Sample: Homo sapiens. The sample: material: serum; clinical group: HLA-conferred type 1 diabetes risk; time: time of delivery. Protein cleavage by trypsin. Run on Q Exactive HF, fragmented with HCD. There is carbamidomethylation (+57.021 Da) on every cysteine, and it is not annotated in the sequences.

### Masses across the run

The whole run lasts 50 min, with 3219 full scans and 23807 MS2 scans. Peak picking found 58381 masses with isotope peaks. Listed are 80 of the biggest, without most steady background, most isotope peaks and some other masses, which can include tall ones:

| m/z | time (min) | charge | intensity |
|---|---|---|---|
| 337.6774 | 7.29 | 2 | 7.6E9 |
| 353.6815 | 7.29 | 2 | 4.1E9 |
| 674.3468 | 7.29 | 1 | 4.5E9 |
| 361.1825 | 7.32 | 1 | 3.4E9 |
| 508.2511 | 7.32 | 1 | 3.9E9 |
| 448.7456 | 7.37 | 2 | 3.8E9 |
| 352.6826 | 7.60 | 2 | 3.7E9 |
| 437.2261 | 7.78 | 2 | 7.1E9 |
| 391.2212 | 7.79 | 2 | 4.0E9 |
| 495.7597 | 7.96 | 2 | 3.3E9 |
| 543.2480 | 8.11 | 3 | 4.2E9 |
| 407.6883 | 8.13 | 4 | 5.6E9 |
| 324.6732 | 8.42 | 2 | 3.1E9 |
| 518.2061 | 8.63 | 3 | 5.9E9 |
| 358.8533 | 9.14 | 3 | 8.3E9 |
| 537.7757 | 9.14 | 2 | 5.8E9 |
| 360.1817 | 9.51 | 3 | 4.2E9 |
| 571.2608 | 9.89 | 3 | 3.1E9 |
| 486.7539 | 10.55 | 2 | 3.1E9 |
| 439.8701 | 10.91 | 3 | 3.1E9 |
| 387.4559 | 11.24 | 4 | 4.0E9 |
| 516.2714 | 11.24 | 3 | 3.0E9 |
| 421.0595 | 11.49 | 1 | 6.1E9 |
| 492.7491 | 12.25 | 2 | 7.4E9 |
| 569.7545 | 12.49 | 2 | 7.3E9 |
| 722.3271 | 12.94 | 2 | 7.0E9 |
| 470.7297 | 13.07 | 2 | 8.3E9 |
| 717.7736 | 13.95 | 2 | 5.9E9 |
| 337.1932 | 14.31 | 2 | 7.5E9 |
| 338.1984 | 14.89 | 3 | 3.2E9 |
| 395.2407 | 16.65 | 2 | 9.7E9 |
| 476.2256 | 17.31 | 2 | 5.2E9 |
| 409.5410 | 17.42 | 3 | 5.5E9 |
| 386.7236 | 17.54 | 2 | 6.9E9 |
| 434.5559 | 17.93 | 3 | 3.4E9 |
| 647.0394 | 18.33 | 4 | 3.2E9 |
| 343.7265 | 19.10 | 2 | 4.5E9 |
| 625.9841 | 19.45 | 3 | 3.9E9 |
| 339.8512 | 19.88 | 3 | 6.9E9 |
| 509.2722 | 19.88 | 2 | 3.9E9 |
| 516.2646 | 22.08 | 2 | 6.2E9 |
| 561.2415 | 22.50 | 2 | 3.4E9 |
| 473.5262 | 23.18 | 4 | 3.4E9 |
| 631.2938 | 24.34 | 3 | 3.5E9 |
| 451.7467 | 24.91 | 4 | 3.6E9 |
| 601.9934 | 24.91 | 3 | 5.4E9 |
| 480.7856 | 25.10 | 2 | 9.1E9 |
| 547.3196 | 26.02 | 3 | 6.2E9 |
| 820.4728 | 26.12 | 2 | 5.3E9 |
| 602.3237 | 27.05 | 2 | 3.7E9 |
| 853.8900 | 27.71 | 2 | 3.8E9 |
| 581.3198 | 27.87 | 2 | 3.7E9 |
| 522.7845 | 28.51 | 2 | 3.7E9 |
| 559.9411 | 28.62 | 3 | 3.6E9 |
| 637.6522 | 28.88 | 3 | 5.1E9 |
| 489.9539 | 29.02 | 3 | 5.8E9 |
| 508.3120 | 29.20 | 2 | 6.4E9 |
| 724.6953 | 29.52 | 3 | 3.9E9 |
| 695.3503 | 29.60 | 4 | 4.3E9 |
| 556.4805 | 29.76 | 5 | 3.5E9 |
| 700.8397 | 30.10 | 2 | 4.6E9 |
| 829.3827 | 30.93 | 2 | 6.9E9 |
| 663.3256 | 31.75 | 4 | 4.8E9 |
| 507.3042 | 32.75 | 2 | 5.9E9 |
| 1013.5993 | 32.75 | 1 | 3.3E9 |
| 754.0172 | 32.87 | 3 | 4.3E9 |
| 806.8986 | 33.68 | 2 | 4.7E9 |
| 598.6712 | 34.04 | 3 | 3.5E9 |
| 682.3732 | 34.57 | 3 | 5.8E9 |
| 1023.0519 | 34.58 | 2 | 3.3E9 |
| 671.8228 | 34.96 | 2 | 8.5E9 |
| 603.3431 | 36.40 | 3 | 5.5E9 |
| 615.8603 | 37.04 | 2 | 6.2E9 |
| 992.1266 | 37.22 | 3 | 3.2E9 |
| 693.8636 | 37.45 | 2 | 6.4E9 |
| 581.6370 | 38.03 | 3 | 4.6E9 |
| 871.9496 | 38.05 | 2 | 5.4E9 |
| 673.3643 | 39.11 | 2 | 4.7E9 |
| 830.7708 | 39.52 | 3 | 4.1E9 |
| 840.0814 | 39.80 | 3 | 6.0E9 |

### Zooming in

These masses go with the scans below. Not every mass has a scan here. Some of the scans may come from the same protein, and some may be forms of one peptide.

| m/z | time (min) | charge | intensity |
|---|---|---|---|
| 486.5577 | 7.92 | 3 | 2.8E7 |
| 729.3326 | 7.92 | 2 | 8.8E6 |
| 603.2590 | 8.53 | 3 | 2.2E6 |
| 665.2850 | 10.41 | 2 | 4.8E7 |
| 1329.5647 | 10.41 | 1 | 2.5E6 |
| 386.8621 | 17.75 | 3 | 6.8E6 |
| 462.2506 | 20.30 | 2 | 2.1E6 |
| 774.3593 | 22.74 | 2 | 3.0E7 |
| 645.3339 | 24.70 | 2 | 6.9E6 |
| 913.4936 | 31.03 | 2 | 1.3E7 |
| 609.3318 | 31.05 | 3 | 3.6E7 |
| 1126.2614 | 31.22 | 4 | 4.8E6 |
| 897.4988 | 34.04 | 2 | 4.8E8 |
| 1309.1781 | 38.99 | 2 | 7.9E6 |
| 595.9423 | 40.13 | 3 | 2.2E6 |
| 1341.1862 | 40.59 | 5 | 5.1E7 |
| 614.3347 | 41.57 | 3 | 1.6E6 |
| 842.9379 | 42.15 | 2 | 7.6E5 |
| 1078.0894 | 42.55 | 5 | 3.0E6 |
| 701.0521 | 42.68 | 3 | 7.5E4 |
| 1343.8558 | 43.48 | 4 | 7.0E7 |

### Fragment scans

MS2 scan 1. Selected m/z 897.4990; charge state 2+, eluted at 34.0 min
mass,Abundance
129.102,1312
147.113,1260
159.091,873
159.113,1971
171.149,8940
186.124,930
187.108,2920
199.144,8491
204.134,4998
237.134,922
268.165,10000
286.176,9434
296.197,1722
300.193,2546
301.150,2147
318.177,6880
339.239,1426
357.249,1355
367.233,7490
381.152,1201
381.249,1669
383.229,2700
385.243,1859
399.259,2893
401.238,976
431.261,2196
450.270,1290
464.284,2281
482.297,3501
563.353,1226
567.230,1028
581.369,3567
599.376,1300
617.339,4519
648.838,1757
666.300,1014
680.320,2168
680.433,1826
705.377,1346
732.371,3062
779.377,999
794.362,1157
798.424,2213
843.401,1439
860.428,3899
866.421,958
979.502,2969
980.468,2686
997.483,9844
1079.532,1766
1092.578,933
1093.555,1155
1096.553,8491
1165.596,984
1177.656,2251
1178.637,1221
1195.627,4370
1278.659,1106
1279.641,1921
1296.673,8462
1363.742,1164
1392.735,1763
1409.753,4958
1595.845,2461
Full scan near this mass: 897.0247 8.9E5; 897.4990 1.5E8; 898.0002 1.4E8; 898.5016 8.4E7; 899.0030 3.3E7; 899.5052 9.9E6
Fragment annotation: {"147.113": "y1 +K", "204.134": "y2 +G", "318.177": "y3 +N", "431.261": "y4 +L", "617.339": "y5 +W", "732.371": "y6 +D", "860.428": "y7 +Q", "997.483": "y8 +H", "1096.553": "y9 +V", "1195.627": "y10 +V", "1296.673": "y11 +T", "648.838": "y11^2+", "1409.753": "y12 +L", "705.377": "y12^2+", "1595.845": "y14 +SV", "798.424": "y14^2+", "199.144": "b2 +VV", "286.176": "b3 +S", "385.243": "b4 +V", "599.376": "b6 +LT", "1177.656": "b11", "1363.742": "b12 +W", "129.102": "y1-H2O", "186.124": "y2-H2O", "187.108": "y2-NH3", "301.150": "y3-NH3", "843.401": "y7-NH3", "1079.532": "y9-NH3", "1278.659": "y11-H2O", "1279.641": "y11-NH3", "1392.735": "y12-NH3", "268.165": "b3-H2O", "367.233": "b4-H2O", "581.369": "b6-H2O", "680.433": "b7-H2O", "171.149": "a2", "357.249": "a4", "237.134": "int VH", "300.193": "int SVL", "381.152": "int HQD", "399.259": "int VSVL", "401.238": "int SVLT", "567.230": "int HQDW", "159.091": "immonium W"}
Proposed sequence: VVSVLTVVHQDWLNGK (0.99)
Protein: Immunoglobulin heavy constant gamma 2 (IGHG2, P01859)

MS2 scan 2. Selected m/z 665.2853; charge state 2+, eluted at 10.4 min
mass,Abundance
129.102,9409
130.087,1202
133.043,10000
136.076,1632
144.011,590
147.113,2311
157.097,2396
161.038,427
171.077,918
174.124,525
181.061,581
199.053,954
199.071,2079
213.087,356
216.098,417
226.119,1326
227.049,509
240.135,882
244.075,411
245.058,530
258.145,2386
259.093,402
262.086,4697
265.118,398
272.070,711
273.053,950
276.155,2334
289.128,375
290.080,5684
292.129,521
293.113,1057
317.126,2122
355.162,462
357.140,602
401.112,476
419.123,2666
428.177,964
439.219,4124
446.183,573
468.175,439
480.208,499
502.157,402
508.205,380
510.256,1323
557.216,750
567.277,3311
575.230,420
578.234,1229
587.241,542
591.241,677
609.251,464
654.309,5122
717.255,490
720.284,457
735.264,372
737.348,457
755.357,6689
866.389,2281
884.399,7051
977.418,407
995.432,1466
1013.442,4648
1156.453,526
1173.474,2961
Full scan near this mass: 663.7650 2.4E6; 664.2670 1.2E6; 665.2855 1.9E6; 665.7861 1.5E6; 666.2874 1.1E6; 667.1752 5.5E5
Fragment annotation: {"147.113": "y1 +K", "276.155": "y2 +E", "439.219": "y3 +Y", "510.256": "y4 +A", "567.277": "y5 +G", "654.309": "y6 +S", "755.357": "y7 +T", "884.399": "y8 +E", "1013.442": "y9 +E", "1173.474": "y10 +C", "587.241": "y10^2+", "157.097": "b2 +GV", "317.126": "b3 +C", "130.087": "y1-NH3", "258.145": "y2-H2O", "737.348": "y7-H2O", "866.389": "y8-H2O", "995.432": "y9-H2O", "1156.453": "y10-NH3", "578.234": "y10-H2O^2+", "129.102": "a2", "216.098": "int SGA", "259.093": "int EE", "262.086": "int CE-CO", "265.118": "int YE-CO", "272.070": "int CE-H2O", "290.080": "int CE", "292.129": "int GAY", "293.113": "int YE", "401.112": "int CEE-H2O", "419.123": "int CEE", "133.043": "immonium C(cam)", "136.076": "immonium Y"}
Proposed sequence: GVCEETSGAYEK (0.99)
Protein: Protein AMBP (AMBP, P02760)

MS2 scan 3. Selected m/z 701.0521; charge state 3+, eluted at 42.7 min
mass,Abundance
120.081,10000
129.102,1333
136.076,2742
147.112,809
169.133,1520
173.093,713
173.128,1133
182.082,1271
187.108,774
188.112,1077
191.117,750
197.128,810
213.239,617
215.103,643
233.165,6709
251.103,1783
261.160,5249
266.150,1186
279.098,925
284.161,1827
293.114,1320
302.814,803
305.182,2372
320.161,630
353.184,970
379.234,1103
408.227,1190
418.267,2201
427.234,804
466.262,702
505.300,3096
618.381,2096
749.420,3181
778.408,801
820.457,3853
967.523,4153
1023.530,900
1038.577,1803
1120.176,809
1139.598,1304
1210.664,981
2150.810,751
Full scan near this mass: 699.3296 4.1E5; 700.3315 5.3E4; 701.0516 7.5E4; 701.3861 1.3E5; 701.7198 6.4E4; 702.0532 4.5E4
Fragment annotation: {"147.112": "y1 +K", "305.182": "y3 +GT", "418.267": "y4 +L", "505.300": "y5 +S", "618.381": "y6 +L", "749.420": "y7 +M", "820.457": "y8 +A", "967.523": "y9 +F", "1038.577": "y10 +A", "1139.598": "y11 +T", "1210.664": "y12 +A", "261.160": "b2 +IF", "408.227": "b3 +F", "778.408": "b7", "129.102": "y1-H2O", "233.165": "a2", "169.133": "int PV-CO", "173.093": "int AT", "187.108": "int VS", "197.128": "int PV", "266.150": "int SPV-H2O", "284.161": "int SPV", "320.161": "int TAF", "120.081": "immonium F"}
Proposed sequence: IFFSPVSIATAFAMLSLGTK (0.99)
Protein: Alpha-1-antitrypsin (SERPINA1, P01009)

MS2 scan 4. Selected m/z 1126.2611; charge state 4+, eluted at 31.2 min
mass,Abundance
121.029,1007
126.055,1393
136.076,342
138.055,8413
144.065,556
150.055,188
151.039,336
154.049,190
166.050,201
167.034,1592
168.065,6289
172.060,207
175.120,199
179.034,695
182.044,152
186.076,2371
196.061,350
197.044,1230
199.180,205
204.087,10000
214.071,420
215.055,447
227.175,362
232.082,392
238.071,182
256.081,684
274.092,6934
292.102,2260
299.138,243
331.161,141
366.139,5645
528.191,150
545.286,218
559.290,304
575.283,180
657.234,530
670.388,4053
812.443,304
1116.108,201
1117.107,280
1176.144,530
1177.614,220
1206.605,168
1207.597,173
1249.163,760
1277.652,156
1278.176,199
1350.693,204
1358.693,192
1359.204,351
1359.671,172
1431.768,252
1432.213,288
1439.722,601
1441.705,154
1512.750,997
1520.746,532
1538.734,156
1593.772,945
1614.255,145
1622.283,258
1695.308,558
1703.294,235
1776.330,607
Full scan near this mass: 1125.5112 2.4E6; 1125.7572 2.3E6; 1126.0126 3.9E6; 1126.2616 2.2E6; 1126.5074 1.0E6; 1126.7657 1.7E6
Fragment annotation: none made
Proposed sequence: not identified

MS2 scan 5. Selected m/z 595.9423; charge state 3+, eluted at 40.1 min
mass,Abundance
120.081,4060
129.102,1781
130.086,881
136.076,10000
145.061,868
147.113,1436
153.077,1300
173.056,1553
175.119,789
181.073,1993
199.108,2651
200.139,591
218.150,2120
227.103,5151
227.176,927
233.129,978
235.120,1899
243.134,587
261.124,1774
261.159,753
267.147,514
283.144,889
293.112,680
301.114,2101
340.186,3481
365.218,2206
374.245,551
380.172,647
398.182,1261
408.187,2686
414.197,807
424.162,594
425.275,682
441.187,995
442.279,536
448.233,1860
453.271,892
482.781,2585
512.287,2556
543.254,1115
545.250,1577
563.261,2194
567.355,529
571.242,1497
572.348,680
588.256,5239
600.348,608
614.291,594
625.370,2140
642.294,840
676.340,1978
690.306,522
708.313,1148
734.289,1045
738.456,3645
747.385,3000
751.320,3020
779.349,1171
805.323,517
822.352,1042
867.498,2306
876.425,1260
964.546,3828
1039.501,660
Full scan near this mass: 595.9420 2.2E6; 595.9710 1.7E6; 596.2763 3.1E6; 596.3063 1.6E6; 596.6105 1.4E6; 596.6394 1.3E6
Fragment annotation: {"175.119": "y1 +R", "448.233": "y3 +CL", "563.261": "y4 +D", "676.340": "y5 +L", "747.385": "y6 +A", "876.425": "y7 +E", "1039.501": "y8 +Y", "173.056": "b1 +(+43.01)-E", "301.114": "b2 +Q", "414.197": "b3 +L", "545.250": "y4-H2O", "145.061": "a1", "120.081": "immonium F", "136.076": "immonium Y"}
Proposed sequence: (+43.01)-EQLGEFYEALDCLR (0.90)
Protein: Alpha-1-acid glycoprotein 1 (ORM1, P02763)

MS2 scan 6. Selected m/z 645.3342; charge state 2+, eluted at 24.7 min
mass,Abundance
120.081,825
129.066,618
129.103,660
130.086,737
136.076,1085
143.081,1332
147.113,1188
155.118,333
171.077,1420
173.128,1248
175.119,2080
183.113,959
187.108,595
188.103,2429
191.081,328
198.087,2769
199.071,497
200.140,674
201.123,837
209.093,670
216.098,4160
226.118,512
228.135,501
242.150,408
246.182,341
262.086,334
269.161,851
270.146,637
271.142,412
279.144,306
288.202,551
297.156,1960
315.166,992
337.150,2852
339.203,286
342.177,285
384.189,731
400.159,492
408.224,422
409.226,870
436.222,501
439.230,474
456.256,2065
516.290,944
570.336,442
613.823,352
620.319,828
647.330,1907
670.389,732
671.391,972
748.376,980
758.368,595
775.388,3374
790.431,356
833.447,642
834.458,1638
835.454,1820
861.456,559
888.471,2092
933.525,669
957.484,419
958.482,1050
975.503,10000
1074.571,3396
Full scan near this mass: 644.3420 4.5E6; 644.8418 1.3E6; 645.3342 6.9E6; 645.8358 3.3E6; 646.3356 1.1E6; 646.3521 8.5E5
Fragment annotation: none made
Proposed sequence: no peptide assigned

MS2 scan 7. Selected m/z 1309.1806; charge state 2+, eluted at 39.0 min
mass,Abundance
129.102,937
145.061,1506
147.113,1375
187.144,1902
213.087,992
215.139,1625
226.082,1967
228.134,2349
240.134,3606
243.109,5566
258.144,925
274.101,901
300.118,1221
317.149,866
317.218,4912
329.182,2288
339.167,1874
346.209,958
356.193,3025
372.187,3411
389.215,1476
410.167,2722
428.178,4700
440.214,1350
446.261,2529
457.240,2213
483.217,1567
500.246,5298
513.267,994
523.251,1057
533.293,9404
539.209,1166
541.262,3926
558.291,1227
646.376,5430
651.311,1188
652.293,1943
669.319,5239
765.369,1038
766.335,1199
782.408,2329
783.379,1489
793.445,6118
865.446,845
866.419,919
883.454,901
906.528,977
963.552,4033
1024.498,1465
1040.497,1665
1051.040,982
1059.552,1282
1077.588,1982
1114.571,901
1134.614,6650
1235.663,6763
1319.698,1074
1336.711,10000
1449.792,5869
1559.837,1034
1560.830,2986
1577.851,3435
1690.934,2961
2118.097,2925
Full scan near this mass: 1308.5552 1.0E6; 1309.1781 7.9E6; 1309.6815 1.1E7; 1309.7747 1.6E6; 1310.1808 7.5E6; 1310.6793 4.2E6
Fragment annotation: {"147.113": "y1 +K", "317.218": "y3 +GL", "446.261": "y4 +E", "533.293": "y5 +S", "646.376": "y6 +L", "793.445": "y7 +F", "906.528": "y8 +L", "963.552": "y9 +G", "1077.588": "y10 +N", "1134.614": "y11 +G", "1235.663": "y12 +T", "1336.711": "y13 +T", "1449.792": "y14 +L", "1577.851": "y15 +Q", "1690.934": "y16 +L", "2118.097": "y20", "1059.552": "y20^2+", "145.061": "b1 +(+43.01)-T", "258.144": "b2 +L", "372.187": "b3 +N", "500.246": "b4 +Q", "1040.497": "b9", "129.102": "y1-H2O", "1559.837": "y15-H2O", "1560.830": "y15-NH3", "1051.040": "y20-NH3^2+", "1114.571": "y21-H2O^2+", "240.134": "b2-H2O", "483.217": "b4-NH3", "187.144": "int LT-CO", "213.087": "int PD", "215.139": "int LT", "228.134": "int LN", "243.109": "int NQ", "274.101": "int SEG", "300.118": "int PDS", "329.182": "int SQL", "356.193": "int LNQ", "428.178": "int QPDS", "457.240": "int SQLQ", "541.262": "int PDSQL", "669.319": "int PDSQLQ"}
Proposed sequence: (+43.01)-TLNQPDSQLQLTTGNGLFLSEGLK (0.75)
Protein: Alpha-1-antitrypsin (SERPINA1, P01009), if the peptide is right

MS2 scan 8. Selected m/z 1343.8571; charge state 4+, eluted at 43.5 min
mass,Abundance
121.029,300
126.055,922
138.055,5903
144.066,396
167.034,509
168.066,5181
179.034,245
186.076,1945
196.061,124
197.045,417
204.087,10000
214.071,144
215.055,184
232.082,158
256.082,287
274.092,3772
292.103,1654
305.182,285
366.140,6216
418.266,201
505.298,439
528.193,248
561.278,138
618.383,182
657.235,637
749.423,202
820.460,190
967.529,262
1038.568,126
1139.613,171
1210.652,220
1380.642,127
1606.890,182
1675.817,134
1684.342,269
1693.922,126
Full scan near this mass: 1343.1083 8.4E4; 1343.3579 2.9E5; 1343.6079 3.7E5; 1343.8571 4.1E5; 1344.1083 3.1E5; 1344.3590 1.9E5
Fragment annotation: none made
Proposed sequence: unidentified

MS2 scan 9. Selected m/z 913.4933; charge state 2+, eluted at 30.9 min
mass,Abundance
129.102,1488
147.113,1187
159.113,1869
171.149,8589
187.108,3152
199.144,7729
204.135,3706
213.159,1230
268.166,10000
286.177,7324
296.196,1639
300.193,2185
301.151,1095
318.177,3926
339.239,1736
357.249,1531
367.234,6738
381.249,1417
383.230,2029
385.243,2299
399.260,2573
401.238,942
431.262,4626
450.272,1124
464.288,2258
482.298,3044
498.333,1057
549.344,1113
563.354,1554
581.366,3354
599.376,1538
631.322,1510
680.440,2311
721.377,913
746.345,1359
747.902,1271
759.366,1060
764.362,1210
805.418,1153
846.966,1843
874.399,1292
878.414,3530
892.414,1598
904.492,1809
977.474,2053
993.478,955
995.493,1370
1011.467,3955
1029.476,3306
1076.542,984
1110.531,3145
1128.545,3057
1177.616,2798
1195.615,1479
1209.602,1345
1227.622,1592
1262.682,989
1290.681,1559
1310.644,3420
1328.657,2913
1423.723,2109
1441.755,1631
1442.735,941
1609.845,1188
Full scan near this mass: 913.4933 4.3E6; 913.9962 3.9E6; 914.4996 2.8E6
Relative to scan 1, the neutral mass is about 31.99 Da heavier. Recurring here: that scan's b2, b3, b4, b6, y1, y2, y3 and y4. Shifted by that mass: that scan's y6 to 764.362, y7 to 892.414, y8 to 1029.476, y9 to 1128.545, y10 to 1227.622.
Fragment annotation: {"147.113": "y1 +K", "204.135": "y2 +G", "318.177": "y3 +N", "431.262": "y4 +L", "764.362": "y6 +DW(+31.99)", "892.414": "y7 +Q", "1029.476": "y8 +H", "1128.545": "y9 +V", "1227.622": "y10 +V", "1328.657": "y11 +T", "1441.755": "y12 +L", "721.377": "y12^2+", "199.144": "b2 +VV", "286.177": "b3 +S", "385.243": "b4 +V", "498.333": "b5 +L", "599.376": "b6 +T", "129.102": "y1-H2O", "187.108": "y2-NH3", "301.151": "y3-NH3", "746.345": "y6-H2O", "874.399": "y7-H2O", "1011.467": "y8-H2O", "1110.531": "y9-H2O", "1209.602": "y10-H2O", "1310.644": "y11-H2O", "1423.723": "y12-H2O", "1609.845": "y14-H2O", "805.418": "y14-H2O^2+", "268.166": "b3-H2O", "367.234": "b4-H2O", "581.366": "b6-H2O", "680.440": "b7-H2O", "171.149": "a2", "357.249": "a4", "904.492": "prec-H2O^2+", "213.159": "int VL", "300.193": "int SVL", "399.260": "int VSVL", "401.238": "int SVLT"}
Proposed sequence: VVSVLTVVHQDW(+31.99)LNGK (0.90)
Protein: Immunoglobulin heavy constant gamma 2 (IGHG2, P01859)

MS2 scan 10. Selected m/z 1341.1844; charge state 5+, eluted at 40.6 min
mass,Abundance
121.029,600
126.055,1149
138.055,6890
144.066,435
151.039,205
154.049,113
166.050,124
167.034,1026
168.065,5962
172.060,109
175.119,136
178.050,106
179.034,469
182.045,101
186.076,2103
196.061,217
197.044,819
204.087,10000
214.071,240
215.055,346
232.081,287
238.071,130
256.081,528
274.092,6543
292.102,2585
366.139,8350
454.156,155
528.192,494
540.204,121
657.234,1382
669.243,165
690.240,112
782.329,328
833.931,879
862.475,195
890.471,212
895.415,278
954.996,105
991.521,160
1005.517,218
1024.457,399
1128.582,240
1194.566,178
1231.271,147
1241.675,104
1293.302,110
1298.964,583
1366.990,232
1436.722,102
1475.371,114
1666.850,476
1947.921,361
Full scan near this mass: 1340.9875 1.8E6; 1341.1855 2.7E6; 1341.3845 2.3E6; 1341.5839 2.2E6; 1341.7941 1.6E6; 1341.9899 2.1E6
Fragment annotation: {"175.119": "y1 +R", "862.475": "y7", "991.521": "y8 +E", "1128.582": "y9 +H", "1241.675": "y10 +I", "1666.850": "y14", "833.931": "y14^2+", "890.471": "y15^2+ +I", "954.996": "y16^2+ +E", "1005.517": "y17^2+ +T", "540.204": "b5", "669.243": "b6 +E", "782.329": "b7 +I", "895.415": "b8 +L", "1024.457": "b9 +E", "1194.566": "b11 +GL", "138.055": "HexNAc fragment oxonium", "144.066": "HexNAc fragment oxonium", "168.065": "HexNAc-2H2O oxonium", "186.076": "HexNAc-H2O oxonium", "204.087": "HexNAc oxonium", "366.139": "HexHexNAc oxonium", "528.192": "Hex2HexNAc oxonium", "1231.271": "Y0^3+", "1298.964": "Y1^3+"}
Proposed sequence: ADTHDEILEGLNFNLTEIPEAQIHEGFQELLR carrying about 3010 Da of N-glycan of unsettled composition (0.90)
Protein: Alpha-1-antitrypsin (SERPINA1, P01009)

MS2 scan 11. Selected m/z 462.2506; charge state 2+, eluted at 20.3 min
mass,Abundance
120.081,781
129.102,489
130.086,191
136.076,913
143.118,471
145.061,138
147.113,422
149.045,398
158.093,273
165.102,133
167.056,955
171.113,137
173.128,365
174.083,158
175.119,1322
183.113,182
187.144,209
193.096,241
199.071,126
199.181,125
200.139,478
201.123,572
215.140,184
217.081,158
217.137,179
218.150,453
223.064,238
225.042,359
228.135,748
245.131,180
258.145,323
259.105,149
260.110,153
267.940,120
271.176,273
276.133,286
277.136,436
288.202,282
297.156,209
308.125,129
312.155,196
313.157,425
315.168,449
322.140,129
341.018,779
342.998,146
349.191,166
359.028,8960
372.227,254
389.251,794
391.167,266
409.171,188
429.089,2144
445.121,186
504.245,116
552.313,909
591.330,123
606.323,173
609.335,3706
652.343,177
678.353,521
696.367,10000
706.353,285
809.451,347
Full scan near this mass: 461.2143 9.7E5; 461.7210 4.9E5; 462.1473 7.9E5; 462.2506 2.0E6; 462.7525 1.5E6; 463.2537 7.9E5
Fragment annotation: {"175.119": "y1 +R", "288.202": "y2 +L", "389.251": "y3 +T", "552.313": "y4 +Y", "609.335": "y5 +G", "696.367": "y6 +S", "809.451": "y7 +I", "228.135": "b3 +GGI", "315.168": "b4 +S", "158.093": "y1-NH3", "271.176": "y2-NH3", "372.227": "y3-NH3", "591.330": "y5-H2O", "678.353": "y6-H2O", "297.156": "b4-H2O", "200.139": "a3", "143.118": "int GI-CO", "145.061": "int SG", "171.113": "int GI", "173.128": "int IS-CO", "183.113": "int IS-H2O", "187.144": "int TL-CO", "201.123": "int IS", "215.140": "int TL", "258.145": "int GIS", "308.125": "int SGY", "322.140": "int GYT", "409.171": "int SGYT", "136.076": "immonium Y"}
Proposed sequence: GGISGYTLR (0.99)
Protein: Coagulation factor XI (F11, P03951)

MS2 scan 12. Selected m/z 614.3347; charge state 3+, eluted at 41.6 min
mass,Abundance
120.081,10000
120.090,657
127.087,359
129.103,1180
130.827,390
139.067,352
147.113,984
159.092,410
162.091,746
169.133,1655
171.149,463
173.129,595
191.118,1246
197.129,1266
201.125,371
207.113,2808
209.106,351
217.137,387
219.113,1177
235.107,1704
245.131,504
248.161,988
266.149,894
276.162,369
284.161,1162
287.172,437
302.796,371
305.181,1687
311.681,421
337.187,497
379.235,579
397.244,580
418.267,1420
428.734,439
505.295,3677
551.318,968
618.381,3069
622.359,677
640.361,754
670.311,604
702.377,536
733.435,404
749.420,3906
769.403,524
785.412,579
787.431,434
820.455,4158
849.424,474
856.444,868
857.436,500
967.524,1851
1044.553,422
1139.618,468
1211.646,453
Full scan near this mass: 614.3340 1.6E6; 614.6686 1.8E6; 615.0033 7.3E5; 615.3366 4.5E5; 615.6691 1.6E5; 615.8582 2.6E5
Compared with scan 3, the neutral mass is about 260.15 Da lighter. Shared peaks include that scan's y3, y4, y5, y6, y7, y8, y9 and y11.
Fragment annotation: {"147.113": "y1 +K", "248.161": "y2 +T", "305.181": "y3 +G", "418.267": "y4 +L", "505.295": "y5 +S", "618.381": "y6 +L", "749.420": "y7 +M", "820.455": "y8 +A", "967.524": "y9 +F", "1139.618": "y11 +TA", "235.107": "b2 +FS", "702.377": "b7", "129.103": "y1-H2O", "287.172": "y3-H2O", "201.125": "y4-NH3^2+", "785.412": "b8-H2O", "856.444": "b9-H2O", "207.113": "a2", "169.133": "int PV-CO", "191.118": "int AF-CO", "197.129": "int PV", "217.137": "int ML-CO", "219.113": "int AF", "245.131": "int ML", "266.149": "int SPV-H2O", "284.161": "int SPV", "397.244": "int PVSI", "120.081": "immonium F"}
Proposed sequence: FSPVSIATAFAMLSLGTK (0.99)
Protein: Alpha-1-antitrypsin (SERPINA1, P01009)

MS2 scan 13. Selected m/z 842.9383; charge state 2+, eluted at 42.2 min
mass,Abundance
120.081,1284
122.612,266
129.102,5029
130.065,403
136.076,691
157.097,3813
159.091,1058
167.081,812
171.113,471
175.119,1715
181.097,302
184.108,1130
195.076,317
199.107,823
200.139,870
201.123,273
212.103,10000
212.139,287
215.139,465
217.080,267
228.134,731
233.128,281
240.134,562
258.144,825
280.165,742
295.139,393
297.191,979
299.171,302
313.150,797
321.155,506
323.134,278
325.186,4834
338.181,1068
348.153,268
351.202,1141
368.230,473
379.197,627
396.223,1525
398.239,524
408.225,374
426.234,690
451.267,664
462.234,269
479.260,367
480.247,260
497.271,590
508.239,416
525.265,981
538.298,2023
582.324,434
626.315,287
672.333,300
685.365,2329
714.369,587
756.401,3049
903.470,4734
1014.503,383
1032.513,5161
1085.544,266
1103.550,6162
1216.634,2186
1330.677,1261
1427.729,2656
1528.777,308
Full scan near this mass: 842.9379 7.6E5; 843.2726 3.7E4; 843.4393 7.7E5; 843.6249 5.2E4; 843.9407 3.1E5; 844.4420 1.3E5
Fragment annotation: {"175.119": "y1 +R", "338.181": "y2 +Y", "451.267": "y3 +L", "538.298": "y4 +S", "685.365": "y5 +F", "756.401": "y6 +A", "903.470": "y7 +F", "1032.513": "y8 +E", "1103.550": "y9 +A", "1216.634": "y10 +L", "1330.677": "y11 +N", "1427.729": "y12 +P", "714.369": "y12^2+", "1528.777": "y13 +T", "157.097": "b1 +(+43.01)-I", "258.144": "b2 +T", "582.324": "b5 +PNL", "321.155": "y2-NH3", "1014.503": "y8-H2O", "1085.544": "y9-H2O", "240.134": "b2-H2O", "129.102": "a1", "171.113": "int TP-CO", "181.097": "int TP-H2O", "184.108": "int PN-CO", "199.107": "int TP", "200.139": "int NL-CO", "201.123": "int SL", "212.103": "int PN", "228.134": "int NL", "295.139": "int TPN-H2O", "299.171": "int NLA", "313.150": "int TPN", "325.186": "int PNL", "348.153": "int AEF", "396.223": "int PNLA", "426.234": "int TPNL", "525.265": "int PNLAE", "672.333": "int PNLAEF", "120.081": "immonium F", "136.076": "immonium Y"}
Proposed sequence: (+43.01)-ITPNLAEFAFSLYR (0.90)
Protein: Alpha-1-antitrypsin (SERPINA1, P01009)

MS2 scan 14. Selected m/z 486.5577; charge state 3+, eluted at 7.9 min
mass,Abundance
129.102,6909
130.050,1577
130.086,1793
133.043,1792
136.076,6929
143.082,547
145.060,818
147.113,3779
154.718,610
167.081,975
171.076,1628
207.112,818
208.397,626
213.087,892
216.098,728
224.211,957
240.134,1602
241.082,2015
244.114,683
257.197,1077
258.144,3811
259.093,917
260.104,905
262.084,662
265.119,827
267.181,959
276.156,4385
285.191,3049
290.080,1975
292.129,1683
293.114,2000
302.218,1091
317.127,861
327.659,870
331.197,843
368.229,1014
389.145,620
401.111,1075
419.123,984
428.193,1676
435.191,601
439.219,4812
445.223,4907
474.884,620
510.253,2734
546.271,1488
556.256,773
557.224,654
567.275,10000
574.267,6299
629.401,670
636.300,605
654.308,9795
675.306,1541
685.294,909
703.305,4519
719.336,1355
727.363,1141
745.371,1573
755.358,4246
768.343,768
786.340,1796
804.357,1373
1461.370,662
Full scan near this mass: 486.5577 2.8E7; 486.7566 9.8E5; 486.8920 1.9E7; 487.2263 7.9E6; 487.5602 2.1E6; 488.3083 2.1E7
Against scan 2, the neutral mass is about 128.10 Da heavier. Recurring here: scan 2's y1, y2, y3, y4, y5, y6 and y7. Shifted by that mass: that scan's b2 to 285.191 (b3 here), b3 to 445.223 (b4 here).
Fragment annotation: {"147.113": "y1 +K", "276.156": "y2 +E", "439.219": "y3 +Y", "510.253": "y4 +A", "567.275": "y5 +G", "654.308": "y6 +S", "327.659": "y6^2+", "755.358": "y7 +T", "285.191": "b3 +KGV", "445.223": "b4 +C", "574.267": "b5 +E", "703.305": "b6 +E", "804.357": "b7 +T", "129.102": "y1-H2O", "130.086": "y1-NH3", "258.144": "y2-H2O", "636.300": "y6-H2O", "267.181": "b3-H2O", "428.193": "b4-NH3", "556.256": "b5-H2O", "685.294": "b6-H2O", "786.340": "b7-H2O", "257.197": "a3", "546.271": "a5", "145.060": "int SG", "216.098": "int SGA", "241.082": "int EE-H2O", "259.093": "int EE", "260.104": "int VC", "262.084": "int CE-CO", "265.119": "int YE-CO", "290.080": "int CE", "292.129": "int GAY", "293.114": "int YE", "317.127": "int GVC", "401.111": "int CEE-H2O", "419.123": "int CEE", "133.043": "immonium C(cam)", "136.076": "immonium Y"}
Proposed sequence: KGVCEETSGAYEK (0.99)
Protein: Protein AMBP (AMBP, P02760)

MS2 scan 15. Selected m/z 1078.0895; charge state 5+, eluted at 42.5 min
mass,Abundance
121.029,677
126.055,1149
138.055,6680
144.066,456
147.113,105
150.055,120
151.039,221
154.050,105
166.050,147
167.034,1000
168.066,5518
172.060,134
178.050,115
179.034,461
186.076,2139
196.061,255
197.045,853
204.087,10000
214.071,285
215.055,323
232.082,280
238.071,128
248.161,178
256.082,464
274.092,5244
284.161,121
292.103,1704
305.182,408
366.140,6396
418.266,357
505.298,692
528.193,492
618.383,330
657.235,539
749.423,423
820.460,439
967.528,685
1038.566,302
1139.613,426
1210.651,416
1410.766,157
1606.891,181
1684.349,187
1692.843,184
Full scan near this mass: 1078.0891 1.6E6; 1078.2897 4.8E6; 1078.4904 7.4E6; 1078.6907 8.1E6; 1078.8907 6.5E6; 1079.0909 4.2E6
Fragment annotation: none made
Proposed sequence: unknown

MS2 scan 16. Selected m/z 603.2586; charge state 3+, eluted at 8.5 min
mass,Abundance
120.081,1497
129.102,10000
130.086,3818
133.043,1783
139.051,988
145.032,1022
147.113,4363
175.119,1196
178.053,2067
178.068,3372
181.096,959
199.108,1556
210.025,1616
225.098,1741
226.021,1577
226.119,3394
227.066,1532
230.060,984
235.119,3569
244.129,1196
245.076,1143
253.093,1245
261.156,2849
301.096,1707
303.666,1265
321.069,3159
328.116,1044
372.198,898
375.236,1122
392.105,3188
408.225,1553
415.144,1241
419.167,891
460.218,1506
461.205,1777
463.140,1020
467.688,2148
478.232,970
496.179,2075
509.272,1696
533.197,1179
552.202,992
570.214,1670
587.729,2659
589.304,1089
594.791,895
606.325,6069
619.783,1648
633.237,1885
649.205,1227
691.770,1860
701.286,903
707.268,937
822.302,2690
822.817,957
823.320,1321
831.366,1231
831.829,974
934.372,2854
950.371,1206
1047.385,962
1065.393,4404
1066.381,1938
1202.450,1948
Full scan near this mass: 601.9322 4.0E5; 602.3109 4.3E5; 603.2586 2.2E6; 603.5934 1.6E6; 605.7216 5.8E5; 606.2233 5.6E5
Fragment annotation: {"147.113": "y1 +K", "261.156": "y2 +N", "408.225": "y3 +F", "509.272": "y4 +T", "606.325": "y5 +P", "303.666": "y5^2+", "372.198": "y6^2+ +H", "619.783": "y10^2+", "245.076": "b2 +(+27.99)-TD", "570.214": "b5 +TSH", "707.268": "b6 +H", "822.302": "b7 +D", "950.371": "b8 +Q", "1065.393": "b9 +D", "533.197": "b9^2+", "1202.450": "b10 +H", "129.102": "y1-H2O", "130.086": "y1-NH3", "244.129": "y2-NH3", "589.304": "y5-NH3", "227.066": "b2-H2O", "328.116": "b3-H2O", "415.144": "b4-H2O", "552.202": "b5-H2O", "1047.385": "b9-H2O", "691.770": "b12-H2O^2+", "822.817": "b14-NH3^2+", "181.096": "int PT-H2O", "199.108": "int PT", "225.098": "int SH", "235.119": "int HP", "253.093": "int HD", "460.218": "int PTFN", "496.179": "int HDQD", "120.081": "immonium F", "823.320": "b14-NH3^2+ isotope"}
Proposed sequence: (+27.99)-TDTSHHDQDHPTFNK (0.90)
Protein: Alpha-1-antitrypsin (SERPINA1, P01009)

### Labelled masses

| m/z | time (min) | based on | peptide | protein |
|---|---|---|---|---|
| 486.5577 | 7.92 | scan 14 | KGVCEETSGAYEK | AMBP |
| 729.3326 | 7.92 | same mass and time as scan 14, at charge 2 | KGVCEETSGAYEK | AMBP |
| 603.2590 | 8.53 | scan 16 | (+27.99)-TDTSHHDQDHPTFNK | SERPINA1 |
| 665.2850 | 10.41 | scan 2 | GVCEETSGAYEK | AMBP |
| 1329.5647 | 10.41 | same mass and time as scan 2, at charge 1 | GVCEETSGAYEK | AMBP |
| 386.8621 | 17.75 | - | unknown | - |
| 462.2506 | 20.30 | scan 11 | GGISGYTLR | F11 |
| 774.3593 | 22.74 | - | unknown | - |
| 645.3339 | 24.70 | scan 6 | unknown | - |
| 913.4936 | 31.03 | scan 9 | VVSVLTVVHQDW(+31.99)LNGK | IGHG2 |
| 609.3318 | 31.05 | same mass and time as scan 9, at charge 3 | VVSVLTVVHQDW(+31.99)LNGK | IGHG2 |
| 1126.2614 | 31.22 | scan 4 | unknown | - |
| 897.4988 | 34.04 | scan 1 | VVSVLTVVHQDWLNGK | IGHG2 |
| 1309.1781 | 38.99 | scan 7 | (+43.01)-TLNQPDSQLQLTTGNGLFLSEGLK (uncertain) | SERPINA1, if the peptide is right |
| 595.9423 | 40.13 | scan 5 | (+43.01)-EQLGEFYEALDCLR | ORM1 |
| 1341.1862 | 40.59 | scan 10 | ADTHDEILEGLNFNLTEIPEAQIHEGFQELLR carrying about 3010 Da of N-glycan of unsettled composition | SERPINA1 |
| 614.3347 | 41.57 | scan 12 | FSPVSIATAFAMLSLGTK | SERPINA1 |
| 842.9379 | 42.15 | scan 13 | (+43.01)-ITPNLAEFAFSLYR | SERPINA1 |
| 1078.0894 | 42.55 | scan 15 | unknown | - |
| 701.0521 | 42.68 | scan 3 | IFFSPVSIATAFAMLSLGTK | SERPINA1 |
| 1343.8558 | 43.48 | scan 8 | unknown | - |

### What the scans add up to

- Scans 2 and 14: 2 peptides of Protein AMBP (AMBP, P02760). These scans cover residues 88-100 of its 352 residues.
- Scans 3, 10, 12, 13 and 16: 5 peptides of Alpha-1-antitrypsin (SERPINA1, P01009). These scans cover residues 35-63 and 74-125 of its 418 residues. Scan 7 may belong here too.